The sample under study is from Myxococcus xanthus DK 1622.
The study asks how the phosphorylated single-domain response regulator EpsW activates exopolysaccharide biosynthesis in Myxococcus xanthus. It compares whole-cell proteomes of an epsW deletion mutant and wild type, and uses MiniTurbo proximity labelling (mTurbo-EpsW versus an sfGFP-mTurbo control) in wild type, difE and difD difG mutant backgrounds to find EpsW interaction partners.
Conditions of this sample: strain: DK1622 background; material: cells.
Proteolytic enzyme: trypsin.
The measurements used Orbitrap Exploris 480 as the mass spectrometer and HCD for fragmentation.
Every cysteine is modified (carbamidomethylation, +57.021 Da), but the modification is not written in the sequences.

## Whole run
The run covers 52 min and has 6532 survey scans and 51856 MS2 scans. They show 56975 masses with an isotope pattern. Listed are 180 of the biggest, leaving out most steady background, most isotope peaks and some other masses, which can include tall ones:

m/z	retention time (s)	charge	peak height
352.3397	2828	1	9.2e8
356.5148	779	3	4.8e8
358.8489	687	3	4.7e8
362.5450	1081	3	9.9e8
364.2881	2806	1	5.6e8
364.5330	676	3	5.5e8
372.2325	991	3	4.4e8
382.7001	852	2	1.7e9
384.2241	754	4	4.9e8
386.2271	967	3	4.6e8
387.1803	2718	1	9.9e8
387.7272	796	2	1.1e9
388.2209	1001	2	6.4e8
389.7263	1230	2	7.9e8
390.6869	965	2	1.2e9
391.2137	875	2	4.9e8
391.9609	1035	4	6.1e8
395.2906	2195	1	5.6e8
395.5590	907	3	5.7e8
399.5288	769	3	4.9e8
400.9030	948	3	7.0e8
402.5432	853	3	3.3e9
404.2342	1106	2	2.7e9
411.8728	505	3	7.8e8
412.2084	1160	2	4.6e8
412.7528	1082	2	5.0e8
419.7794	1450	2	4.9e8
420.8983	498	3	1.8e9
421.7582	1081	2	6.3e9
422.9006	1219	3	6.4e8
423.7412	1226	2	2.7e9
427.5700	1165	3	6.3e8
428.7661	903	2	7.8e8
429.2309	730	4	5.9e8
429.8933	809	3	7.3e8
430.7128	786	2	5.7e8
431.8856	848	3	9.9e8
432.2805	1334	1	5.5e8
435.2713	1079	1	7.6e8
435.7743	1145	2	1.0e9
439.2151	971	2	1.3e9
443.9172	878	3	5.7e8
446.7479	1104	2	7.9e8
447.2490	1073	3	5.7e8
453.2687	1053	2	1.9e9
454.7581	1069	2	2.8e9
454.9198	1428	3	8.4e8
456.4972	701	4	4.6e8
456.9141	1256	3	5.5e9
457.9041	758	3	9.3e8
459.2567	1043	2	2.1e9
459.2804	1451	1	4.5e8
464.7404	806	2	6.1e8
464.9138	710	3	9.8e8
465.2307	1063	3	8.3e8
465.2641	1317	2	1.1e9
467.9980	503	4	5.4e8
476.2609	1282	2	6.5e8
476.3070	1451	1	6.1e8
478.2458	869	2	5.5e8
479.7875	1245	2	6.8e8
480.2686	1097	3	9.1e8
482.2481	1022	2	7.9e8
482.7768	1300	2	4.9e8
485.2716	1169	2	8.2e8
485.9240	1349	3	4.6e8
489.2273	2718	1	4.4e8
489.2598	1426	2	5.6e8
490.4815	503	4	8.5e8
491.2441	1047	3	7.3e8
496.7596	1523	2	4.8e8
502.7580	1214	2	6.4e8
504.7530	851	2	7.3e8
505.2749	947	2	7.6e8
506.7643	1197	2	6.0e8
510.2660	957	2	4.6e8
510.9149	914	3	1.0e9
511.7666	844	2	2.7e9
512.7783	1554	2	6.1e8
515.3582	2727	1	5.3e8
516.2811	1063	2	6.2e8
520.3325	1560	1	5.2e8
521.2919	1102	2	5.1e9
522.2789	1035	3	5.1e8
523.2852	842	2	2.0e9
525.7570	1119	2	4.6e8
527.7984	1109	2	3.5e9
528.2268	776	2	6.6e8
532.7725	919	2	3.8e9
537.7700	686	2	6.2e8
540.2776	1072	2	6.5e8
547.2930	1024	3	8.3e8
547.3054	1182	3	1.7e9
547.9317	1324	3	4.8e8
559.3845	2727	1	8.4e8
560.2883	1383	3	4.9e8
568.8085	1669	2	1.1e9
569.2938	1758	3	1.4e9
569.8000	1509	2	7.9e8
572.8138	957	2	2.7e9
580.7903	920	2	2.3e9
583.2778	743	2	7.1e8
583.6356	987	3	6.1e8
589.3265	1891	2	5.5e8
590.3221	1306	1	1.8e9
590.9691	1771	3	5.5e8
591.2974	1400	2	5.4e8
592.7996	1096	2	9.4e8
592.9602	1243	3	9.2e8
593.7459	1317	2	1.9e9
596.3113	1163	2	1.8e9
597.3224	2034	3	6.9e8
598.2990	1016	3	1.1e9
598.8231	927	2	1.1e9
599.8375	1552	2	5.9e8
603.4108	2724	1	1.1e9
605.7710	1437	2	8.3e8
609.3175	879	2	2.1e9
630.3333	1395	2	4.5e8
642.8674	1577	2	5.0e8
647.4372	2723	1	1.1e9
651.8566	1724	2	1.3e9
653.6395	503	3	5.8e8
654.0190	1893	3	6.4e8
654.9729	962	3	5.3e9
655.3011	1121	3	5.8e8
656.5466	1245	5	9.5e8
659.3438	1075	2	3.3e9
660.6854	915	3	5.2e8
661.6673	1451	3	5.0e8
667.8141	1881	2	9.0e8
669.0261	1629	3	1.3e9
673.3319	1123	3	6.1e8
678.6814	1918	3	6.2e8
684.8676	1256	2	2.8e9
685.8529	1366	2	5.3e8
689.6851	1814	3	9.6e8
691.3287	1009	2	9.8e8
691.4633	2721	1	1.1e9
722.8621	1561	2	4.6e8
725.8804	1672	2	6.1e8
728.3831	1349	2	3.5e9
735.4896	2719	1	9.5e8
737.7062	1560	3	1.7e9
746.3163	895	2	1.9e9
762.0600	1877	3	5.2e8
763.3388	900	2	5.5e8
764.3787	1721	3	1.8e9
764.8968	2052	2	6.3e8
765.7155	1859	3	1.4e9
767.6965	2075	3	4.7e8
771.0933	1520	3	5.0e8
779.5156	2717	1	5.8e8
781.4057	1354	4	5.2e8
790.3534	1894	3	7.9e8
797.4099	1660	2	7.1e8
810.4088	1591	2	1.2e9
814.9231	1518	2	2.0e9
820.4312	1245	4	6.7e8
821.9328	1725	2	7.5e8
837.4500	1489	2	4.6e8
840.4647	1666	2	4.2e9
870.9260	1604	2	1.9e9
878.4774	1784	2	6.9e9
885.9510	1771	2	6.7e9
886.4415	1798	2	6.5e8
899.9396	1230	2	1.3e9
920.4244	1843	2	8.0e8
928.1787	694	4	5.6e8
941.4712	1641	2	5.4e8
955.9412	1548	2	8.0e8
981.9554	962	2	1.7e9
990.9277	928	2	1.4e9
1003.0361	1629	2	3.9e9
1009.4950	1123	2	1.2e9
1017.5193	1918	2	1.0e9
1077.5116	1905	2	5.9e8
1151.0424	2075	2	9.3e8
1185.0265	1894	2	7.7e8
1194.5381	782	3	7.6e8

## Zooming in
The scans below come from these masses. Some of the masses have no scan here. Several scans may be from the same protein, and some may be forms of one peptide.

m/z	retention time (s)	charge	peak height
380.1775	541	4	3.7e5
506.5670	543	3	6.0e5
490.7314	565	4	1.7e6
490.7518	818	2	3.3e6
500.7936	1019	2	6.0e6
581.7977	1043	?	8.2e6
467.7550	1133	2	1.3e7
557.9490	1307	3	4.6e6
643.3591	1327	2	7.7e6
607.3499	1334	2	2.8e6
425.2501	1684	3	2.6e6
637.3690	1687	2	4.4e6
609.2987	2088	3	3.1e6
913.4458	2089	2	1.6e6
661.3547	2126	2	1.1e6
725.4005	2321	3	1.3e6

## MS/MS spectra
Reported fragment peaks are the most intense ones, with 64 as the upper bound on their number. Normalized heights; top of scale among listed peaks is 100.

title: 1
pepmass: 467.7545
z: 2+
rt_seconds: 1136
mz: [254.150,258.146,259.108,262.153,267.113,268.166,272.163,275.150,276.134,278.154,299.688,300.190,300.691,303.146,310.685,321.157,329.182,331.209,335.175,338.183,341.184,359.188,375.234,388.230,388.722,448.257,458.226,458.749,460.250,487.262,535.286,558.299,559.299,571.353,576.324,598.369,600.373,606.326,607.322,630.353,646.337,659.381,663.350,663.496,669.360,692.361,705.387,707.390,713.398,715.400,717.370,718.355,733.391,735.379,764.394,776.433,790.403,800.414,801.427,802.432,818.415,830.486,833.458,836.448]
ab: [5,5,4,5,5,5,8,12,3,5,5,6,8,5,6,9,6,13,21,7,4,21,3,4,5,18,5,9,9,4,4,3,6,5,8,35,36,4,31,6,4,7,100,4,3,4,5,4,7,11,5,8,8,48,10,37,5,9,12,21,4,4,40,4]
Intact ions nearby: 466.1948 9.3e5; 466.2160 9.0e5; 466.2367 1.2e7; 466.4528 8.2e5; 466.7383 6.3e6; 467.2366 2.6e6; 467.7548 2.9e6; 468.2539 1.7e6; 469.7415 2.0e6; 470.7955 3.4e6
ID: TGLSQLGMK
Estimated confidence: near certain, 99%
Protein: Uncharacterized protein (MXAN_4552, Q1D3Q3)
Assigned peaks: 254.150 is b3-H2O, 258.146 is internal-GLS, 272.163 is b3, 278.154 is y2, 329.182 is internal-LSQ, 335.175 is y3, 341.184 is b4-H2O, 359.188 is b4, 388.722 is y7++, 448.257 is y4, 458.749 is precursor-H2O++, 559.299 is y5-NH3, 576.324 is y5, 663.350 is y6, 776.433 is y7, 833.458 is y8

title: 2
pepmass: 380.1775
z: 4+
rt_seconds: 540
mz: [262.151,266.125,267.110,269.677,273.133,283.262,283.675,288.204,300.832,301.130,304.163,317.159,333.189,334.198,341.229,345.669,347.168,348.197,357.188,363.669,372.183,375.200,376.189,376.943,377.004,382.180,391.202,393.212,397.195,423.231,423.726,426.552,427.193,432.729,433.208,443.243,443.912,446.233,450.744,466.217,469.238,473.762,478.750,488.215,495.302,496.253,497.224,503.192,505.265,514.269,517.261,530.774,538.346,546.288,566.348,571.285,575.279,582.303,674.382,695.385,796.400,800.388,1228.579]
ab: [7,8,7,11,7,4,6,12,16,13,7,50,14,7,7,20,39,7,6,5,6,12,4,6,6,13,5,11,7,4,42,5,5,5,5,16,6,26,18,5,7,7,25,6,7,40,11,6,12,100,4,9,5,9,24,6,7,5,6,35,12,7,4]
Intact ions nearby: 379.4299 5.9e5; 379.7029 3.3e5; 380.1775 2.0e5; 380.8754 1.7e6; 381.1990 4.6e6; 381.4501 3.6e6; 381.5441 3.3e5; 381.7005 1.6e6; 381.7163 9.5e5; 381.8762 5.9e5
ID: YHSDDPEKLEER
Estimated confidence: very likely, 90%
Protein: SPFH/band 7 domain protein (MXAN_6542, Q1CY59)
Assigned peaks: 273.133 is a2, 300.832 is y7+++, 301.130 is b2, 304.163 is y2, 393.212 is y6-H2O++, 433.208 is y3, 450.744 is y7++, 503.192 is b4, 546.288 is y4, 674.382 is y5

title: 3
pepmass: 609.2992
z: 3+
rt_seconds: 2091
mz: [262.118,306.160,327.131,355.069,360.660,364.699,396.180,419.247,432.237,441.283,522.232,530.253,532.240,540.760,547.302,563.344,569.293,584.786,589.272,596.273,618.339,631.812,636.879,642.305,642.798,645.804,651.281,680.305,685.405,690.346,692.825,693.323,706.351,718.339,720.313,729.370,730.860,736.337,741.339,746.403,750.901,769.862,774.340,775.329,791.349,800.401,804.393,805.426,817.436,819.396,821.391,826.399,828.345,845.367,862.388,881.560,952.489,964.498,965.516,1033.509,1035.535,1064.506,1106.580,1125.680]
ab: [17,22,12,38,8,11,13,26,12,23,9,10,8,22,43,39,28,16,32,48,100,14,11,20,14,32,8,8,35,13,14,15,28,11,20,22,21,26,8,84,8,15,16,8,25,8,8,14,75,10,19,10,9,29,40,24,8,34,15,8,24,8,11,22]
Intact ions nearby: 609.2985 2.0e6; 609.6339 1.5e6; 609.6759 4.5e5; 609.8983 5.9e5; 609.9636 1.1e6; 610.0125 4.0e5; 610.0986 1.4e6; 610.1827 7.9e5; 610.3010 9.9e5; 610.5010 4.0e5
ID: FNAQQMAAFAQAQLMR
Estimated confidence: near certain, 99%
Protein: Uncharacterized protein (MXAN_4835, Q1D2X7)
Assigned peaks: 262.118 is b2, 306.160 is y2, 419.247 is y3, 547.302 is y4, 589.272 is b5, 618.339 is y5, 720.313 is b6, 729.370 is y6-NH3, 746.403 is y6, 791.349 is b7, 800.401 is y7-NH3, 817.436 is y7, 845.367 is b8-NH3, 862.388 is b8, 964.498 is y8, 1035.535 is y9, 1106.580 is y10
Likely interfering peptide: NKDFTDRDAQVLGLSTDSEFVHHAWR, charge 5, m/z 609.70; its peaks: 432.237 is y3, 569.293 is y4, 706.351 is y5, 805.426 is y6, 952.489 is y7

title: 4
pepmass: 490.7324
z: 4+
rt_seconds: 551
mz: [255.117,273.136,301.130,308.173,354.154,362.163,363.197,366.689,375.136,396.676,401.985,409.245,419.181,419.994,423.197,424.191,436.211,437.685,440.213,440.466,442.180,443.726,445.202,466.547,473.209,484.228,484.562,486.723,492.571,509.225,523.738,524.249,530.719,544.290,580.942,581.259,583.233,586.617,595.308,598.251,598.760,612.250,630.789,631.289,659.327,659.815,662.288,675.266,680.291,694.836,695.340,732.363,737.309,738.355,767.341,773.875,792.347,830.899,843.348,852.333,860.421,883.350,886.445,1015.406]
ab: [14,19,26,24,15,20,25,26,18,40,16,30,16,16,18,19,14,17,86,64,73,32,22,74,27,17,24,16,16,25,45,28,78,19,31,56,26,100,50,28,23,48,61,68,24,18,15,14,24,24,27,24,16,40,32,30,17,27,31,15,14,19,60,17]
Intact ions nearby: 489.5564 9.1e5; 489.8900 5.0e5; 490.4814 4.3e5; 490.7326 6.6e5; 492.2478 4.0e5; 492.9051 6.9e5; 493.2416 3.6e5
ID: none found

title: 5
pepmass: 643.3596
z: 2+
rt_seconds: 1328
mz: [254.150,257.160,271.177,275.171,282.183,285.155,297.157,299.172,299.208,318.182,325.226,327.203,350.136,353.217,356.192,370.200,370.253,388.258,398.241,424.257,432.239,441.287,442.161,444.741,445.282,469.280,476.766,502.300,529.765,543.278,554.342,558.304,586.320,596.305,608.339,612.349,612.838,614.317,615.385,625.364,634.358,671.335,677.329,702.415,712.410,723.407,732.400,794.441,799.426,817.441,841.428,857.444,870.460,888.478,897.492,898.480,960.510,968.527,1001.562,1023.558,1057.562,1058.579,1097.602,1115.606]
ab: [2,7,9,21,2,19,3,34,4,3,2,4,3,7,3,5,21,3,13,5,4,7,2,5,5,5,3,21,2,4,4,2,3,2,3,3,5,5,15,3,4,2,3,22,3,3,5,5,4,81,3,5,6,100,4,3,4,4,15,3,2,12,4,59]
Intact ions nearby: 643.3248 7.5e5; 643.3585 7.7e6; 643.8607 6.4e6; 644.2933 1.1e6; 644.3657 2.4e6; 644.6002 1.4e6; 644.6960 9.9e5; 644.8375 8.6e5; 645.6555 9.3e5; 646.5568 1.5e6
ID: AVGGLAN(+0.98)SIGGIAGK
Estimated confidence: near certain, 99%
Protein: Uncharacterized protein (MXAN_4835, Q1D2X7)
Assigned peaks: 257.160 is y3-H2O, 275.171 is y3, 285.155 is b4, 299.172 is internal-GGLA, 327.203 is internal-VGGL, 388.258 is y4, 398.241 is b5, 444.741 is y10++, 445.282 is y5, 469.280 is b6, 502.300 is y6, 558.304 is y13++, 615.385 is y7, 634.358 is precursor-H2O++, 671.335 is b8, 702.415 is y8, 799.426 is y9-H2O, 817.441 is y9, 841.428 is b10, 870.460 is y10-H2O, 888.478 is y10, 898.480 is b11, 1001.562 is y11, 1058.579 is y12, 1097.602 is y13-H2O, 1115.606 is y13

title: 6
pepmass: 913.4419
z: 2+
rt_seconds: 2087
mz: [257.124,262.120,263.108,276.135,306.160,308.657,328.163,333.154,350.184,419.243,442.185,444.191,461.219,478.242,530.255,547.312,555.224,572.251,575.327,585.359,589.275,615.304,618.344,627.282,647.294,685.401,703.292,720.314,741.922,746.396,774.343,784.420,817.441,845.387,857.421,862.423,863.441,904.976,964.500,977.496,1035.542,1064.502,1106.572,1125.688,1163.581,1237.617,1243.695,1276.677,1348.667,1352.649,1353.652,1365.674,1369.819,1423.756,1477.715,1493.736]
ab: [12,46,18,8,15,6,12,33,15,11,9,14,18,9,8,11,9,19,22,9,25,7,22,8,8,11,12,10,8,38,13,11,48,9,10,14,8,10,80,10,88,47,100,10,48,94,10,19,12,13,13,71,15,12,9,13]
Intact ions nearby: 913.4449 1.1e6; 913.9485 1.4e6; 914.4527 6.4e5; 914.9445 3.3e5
The same neutral mass as scan 3, in a different charge state and at about the same time. The peaks in common include scan 3's y3, y4, y5, y6, y7, y8, y9 and y10.
ID: FNAQQMAAFAQAQLMR
Estimated confidence: near certain, 99%
Protein: Uncharacterized protein (MXAN_4835, Q1D2X7)
Assigned peaks: 257.124 is internal-QQ, 262.120 is b2, 306.160 is y2, 328.163 is internal-AQQ, 333.154 is b3, 419.243 is y3, 444.191 is b4-NH3, 461.219 is b4, 547.312 is y4, 572.251 is b5-NH3, 589.275 is b5, 618.344 is y5, 703.292 is b6-NH3, 720.314 is b6, 746.396 is y6, 817.441 is y7, 964.500 is y8, 1035.542 is y9, 1106.572 is y10, 1237.617 is y11, 1348.667 is y12-NH3, 1365.674 is y12, 1493.736 is y13

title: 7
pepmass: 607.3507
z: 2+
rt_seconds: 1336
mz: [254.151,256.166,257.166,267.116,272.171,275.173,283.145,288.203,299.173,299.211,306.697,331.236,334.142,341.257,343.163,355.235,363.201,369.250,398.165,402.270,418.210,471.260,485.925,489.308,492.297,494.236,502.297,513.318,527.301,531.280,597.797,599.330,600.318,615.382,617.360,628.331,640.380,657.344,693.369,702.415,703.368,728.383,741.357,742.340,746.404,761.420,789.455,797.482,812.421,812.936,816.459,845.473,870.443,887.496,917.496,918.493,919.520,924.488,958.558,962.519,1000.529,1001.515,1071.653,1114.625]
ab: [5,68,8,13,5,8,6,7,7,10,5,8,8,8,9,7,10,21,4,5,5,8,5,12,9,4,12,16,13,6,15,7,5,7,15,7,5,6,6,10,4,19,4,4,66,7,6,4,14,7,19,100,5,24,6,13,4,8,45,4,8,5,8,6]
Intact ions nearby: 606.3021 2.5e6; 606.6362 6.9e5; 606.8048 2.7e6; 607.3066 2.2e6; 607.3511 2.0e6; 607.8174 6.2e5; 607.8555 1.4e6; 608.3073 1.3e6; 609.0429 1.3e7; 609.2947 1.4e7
Relative to scan 5, the neutral mass is about 72.02 Da lighter. Recurring here: that scan's y3, y6, y7 and y8. Shifted by that mass: scan 5's y10 to 816.459 (y9 here).
ID: VGGLANSIGGIAGK
Estimated confidence: very likely, 90%
Protein: Uncharacterized protein (MXAN_4835, Q1D2X7)
Assigned peaks: 275.173 is y3, 502.297 is y6, 615.382 is y7, 702.415 is y8, 816.459 is y9, 887.496 is y10, 1114.625 is y13

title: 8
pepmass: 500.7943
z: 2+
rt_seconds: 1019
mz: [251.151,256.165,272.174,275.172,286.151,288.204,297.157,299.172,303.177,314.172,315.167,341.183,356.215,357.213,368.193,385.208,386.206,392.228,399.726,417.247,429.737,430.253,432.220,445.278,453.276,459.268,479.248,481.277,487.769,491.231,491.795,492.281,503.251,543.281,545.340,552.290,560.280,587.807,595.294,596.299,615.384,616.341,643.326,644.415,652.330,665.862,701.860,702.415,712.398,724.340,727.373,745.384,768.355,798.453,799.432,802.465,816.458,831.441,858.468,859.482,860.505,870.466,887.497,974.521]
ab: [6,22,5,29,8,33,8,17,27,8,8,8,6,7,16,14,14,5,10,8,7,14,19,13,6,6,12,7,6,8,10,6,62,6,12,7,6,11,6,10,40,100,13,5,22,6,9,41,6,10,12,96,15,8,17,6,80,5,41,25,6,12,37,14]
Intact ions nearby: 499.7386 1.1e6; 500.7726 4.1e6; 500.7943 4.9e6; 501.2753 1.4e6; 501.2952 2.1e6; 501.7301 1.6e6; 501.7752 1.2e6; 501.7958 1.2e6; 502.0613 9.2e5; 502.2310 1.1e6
Relative to scan 7, this peptide measures about 213.11 Da lighter. Shared peaks include that scan's y3, y7, y8, y9 and y10.
ID: LANSIGGIAGK
Estimated confidence: near certain, 99%
Protein: Uncharacterized protein (MXAN_4835, Q1D2X7)
Assigned peaks: 275.172 is y3, 297.157 is internal-NSI-H2O, 299.172 is b3, 315.167 is internal-NSI, 368.193 is b4-H2O, 386.206 is b4, 399.726 is y9-H2O++, 445.278 is y5, 481.277 is b5-H2O, 492.281 is precursor-NH3++, 615.384 is y7, 702.415 is y8, 798.453 is y9-H2O, 799.432 is y9-NH3, 816.458 is y9, 870.466 is y10-NH3, 887.497 is y10

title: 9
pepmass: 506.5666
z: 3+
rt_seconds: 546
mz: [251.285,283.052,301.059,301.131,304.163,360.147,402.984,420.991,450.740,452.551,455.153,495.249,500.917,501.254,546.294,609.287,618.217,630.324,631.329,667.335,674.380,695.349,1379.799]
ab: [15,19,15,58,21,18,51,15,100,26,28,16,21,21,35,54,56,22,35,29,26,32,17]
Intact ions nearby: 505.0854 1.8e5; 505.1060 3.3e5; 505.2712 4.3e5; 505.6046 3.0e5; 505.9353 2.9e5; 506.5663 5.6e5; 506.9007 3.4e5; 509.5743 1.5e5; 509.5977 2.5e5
The same neutral mass as scan 2, at another charge and at about the same time. Recurring here: that scan's b2, y2, y4, y5 and y7++.
ID: YHSDDPEKLEER
Estimated confidence: very likely, 90%
Protein: SPFH/band 7 domain protein (MXAN_6542, Q1CY59)
Assigned peaks: 301.131 is b2, 304.163 is y2, 450.740 is y7++, 455.153 is internal-HSDD, 546.294 is y4, 609.287 is y10++, 618.217 is b5, 674.380 is y5

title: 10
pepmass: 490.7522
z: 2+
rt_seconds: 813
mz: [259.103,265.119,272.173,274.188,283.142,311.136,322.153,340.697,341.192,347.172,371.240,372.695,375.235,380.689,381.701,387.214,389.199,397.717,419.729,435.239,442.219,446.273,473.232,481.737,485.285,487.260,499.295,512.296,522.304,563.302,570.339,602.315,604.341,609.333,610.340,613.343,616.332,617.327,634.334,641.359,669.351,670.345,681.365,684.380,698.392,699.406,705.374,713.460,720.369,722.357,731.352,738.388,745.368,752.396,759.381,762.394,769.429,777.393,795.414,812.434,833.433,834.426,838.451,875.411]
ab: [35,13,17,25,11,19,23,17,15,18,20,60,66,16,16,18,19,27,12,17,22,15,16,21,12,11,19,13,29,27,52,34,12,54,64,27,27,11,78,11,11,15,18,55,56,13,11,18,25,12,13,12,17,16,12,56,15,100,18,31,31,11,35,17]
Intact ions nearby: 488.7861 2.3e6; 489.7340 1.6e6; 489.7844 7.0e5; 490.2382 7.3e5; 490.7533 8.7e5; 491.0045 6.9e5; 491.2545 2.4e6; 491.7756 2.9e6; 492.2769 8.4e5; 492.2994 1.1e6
ID: FAQAQLM(+15.99)R
Estimated confidence: near certain, 99%
Protein: Uncharacterized protein (MXAN_4835, Q1D2X7)
Assigned peaks: 322.153 is y2, 347.172 is b3, 371.240 is y3-CH4SO, 381.701 is y6++, 435.239 is y3, 563.302 is y4, 570.339 is y5-CH4SO, 634.334 is y5, 698.392 is y6-CH4SO, 745.368 is y6-NH3, 762.394 is y6, 769.429 is y7-CH4SO, 833.433 is y7

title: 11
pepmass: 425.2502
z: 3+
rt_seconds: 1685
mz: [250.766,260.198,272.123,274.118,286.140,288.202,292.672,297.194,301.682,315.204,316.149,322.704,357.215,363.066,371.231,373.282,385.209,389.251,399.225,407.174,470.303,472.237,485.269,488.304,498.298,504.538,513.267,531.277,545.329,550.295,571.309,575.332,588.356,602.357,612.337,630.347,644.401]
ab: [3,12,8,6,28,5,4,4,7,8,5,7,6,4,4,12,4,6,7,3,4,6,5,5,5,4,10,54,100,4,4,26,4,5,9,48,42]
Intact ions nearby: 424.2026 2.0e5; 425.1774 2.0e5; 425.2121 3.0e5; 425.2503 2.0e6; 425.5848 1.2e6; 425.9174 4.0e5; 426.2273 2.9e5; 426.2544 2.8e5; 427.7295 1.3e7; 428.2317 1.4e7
ID: SKVTDVVGDLLK
Estimated confidence: near certain, 99%
Protein: Uncharacterized protein (MXAN_4552, Q1D3Q3)
Assigned peaks: 260.198 is y2, 272.123 is internal-VGD, 286.140 is internal-GDL, 297.194 is b3-H2O, 315.204 is b3, 316.149 is internal-VTD, 322.704 is y6++, 373.282 is y3, 385.209 is b8-NH3++, 399.225 is b4-NH3, 470.303 is y4-H2O, 488.304 is y4, 513.267 is b5-H2O, 531.277 is b5, 545.329 is y5, 602.357 is a6, 612.337 is b6-H2O, 630.347 is b6, 644.401 is y6

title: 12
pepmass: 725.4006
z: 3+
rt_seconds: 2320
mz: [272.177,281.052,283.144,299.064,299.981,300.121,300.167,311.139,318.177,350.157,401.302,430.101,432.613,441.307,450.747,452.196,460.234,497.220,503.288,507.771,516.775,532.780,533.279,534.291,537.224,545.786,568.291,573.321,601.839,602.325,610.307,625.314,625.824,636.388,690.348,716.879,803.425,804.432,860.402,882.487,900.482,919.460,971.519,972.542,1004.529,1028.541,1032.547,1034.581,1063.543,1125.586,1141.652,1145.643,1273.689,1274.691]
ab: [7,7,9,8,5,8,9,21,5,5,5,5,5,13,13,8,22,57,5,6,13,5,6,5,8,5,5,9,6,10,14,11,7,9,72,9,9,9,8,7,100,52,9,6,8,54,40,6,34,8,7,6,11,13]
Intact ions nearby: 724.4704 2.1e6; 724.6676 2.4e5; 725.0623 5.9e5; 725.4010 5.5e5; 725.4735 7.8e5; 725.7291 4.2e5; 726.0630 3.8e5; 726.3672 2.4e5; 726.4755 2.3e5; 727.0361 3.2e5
ID: no confident match
A peptide near this m/z would explain some peaks: GHPQLSIADLLGAPLPSDMLK, charge 3, m/z 725.06; its peaks: 533.279 is b5, 690.348 is y6, 804.432 is b8, 900.482 is y8, 919.460 is b9, 971.519 is y9, 1028.541 is y10, 1032.547 is b10, 1273.689 is b13

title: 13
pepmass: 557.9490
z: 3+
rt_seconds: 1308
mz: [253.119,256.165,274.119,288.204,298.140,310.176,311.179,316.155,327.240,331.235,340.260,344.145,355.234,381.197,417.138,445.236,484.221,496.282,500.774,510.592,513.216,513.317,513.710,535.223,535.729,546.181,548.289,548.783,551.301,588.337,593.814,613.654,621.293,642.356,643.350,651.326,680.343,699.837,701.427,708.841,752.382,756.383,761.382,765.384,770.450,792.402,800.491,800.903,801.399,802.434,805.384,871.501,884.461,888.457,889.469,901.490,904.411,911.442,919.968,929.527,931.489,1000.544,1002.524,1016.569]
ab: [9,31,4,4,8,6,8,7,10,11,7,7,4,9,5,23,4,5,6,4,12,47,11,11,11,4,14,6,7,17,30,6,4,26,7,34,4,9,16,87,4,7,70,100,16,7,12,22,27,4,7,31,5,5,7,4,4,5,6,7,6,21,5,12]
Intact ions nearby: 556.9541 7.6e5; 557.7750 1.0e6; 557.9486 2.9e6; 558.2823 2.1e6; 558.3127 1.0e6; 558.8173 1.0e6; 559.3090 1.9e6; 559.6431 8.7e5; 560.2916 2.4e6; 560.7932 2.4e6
ID: no peptide assigned

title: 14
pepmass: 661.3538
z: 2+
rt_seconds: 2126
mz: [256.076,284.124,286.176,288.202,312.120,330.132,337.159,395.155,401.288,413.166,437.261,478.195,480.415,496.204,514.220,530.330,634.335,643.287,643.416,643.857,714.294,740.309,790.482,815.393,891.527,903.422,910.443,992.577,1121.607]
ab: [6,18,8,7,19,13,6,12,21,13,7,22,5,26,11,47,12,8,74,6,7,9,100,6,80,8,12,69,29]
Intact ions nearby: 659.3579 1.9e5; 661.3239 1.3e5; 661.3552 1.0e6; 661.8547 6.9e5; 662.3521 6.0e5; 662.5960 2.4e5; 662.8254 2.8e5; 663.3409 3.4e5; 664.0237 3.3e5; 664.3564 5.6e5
ID: EAETTFLELLR
Estimated confidence: near certain, 99%
Protein: Radical SAM domain protein (MXAN_4603, Q1D3K2)
Assigned peaks: 288.202 is y2, 312.120 is b3-H2O, 330.132 is b3, 401.288 is y3, 413.166 is b4-H2O, 437.261 is y7-H2O++, 514.220 is b5-H2O, 530.330 is y4, 643.416 is y5, 790.482 is y6, 891.527 is y7, 903.422 is b8-H2O, 992.577 is y8, 1121.607 is y9

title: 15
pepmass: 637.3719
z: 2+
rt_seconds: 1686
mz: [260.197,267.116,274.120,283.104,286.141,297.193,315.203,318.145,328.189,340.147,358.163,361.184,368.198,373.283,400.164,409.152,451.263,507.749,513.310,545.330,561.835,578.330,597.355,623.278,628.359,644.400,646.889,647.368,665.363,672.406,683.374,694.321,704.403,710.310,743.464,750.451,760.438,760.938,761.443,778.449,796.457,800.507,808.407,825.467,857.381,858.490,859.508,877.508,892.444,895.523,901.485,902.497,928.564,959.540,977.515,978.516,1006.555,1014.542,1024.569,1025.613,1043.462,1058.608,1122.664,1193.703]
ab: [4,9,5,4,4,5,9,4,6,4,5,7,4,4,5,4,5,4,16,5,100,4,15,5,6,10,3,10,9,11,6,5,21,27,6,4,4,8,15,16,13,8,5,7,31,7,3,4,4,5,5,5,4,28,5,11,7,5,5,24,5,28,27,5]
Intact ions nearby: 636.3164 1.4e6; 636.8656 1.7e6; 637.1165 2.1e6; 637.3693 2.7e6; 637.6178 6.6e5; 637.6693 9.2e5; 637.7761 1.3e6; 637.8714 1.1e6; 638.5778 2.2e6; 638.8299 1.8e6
Same neutral mass as scan 11, at another charge and at about the same time. Shared peaks include scan 11's b3, y2, y3, y5 and y6.
ID: SKVTDVVGDLLK
Estimated confidence: near certain, 99%
Protein: Uncharacterized protein (MXAN_4552, Q1D3Q3)
Assigned peaks: 260.197 is y2, 297.193 is b3-H2O, 315.203 is b3, 373.283 is y3, 545.330 is y5, 628.359 is precursor-H2O++, 644.400 is y6, 743.464 is y7, 858.490 is y8, 959.540 is y9, 1014.542 is b10, 1058.608 is y10

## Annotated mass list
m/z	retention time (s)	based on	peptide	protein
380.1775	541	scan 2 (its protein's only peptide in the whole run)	YHSDDPEKLEER	SPFH/band 7 domain protein (Q1CY59) (rests on one peptide)
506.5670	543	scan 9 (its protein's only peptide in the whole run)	YHSDDPEKLEER	SPFH/band 7 domain protein (Q1CY59) (rests on one peptide)
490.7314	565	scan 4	not assigned	-
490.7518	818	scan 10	FAQAQLM(+15.99)R	Uncharacterized protein (Q1D2X7)
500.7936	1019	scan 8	LANSIGGIAGK	Uncharacterized protein (Q1D2X7)
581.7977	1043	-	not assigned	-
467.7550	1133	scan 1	TGLSQLGMK	Uncharacterized protein (Q1D3Q3)
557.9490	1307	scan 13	not assigned	-
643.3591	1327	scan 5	AVGGLAN(+0.98)SIGGIAGK	Uncharacterized protein (Q1D2X7)
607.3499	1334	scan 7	VGGLANSIGGIAGK	Uncharacterized protein (Q1D2X7)
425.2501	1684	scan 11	SKVTDVVGDLLK	Uncharacterized protein (Q1D3Q3)
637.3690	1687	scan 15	SKVTDVVGDLLK	Uncharacterized protein (Q1D3Q3)
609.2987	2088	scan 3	FNAQQMAAFAQAQLMR	Uncharacterized protein (Q1D2X7)
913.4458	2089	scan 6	FNAQQMAAFAQAQLMR	Uncharacterized protein (Q1D2X7)
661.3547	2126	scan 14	EAETTFLELLR	Radical SAM domain protein (Q1D3K2)
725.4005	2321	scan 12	not assigned	-

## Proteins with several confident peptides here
- Scans 1, 11 and 15: 2 peptides of Uncharacterized protein (MXAN_4552, Q1D3Q3). These scans cover residues 93-104 and 109-117 of its 133 residues.
- Scans 3, 5, 6, 7, 8 and 10: 5 peptides of Uncharacterized protein (MXAN_4835, Q1D2X7). These scans cover residues 57-71 and 171-186 of its 188 residues.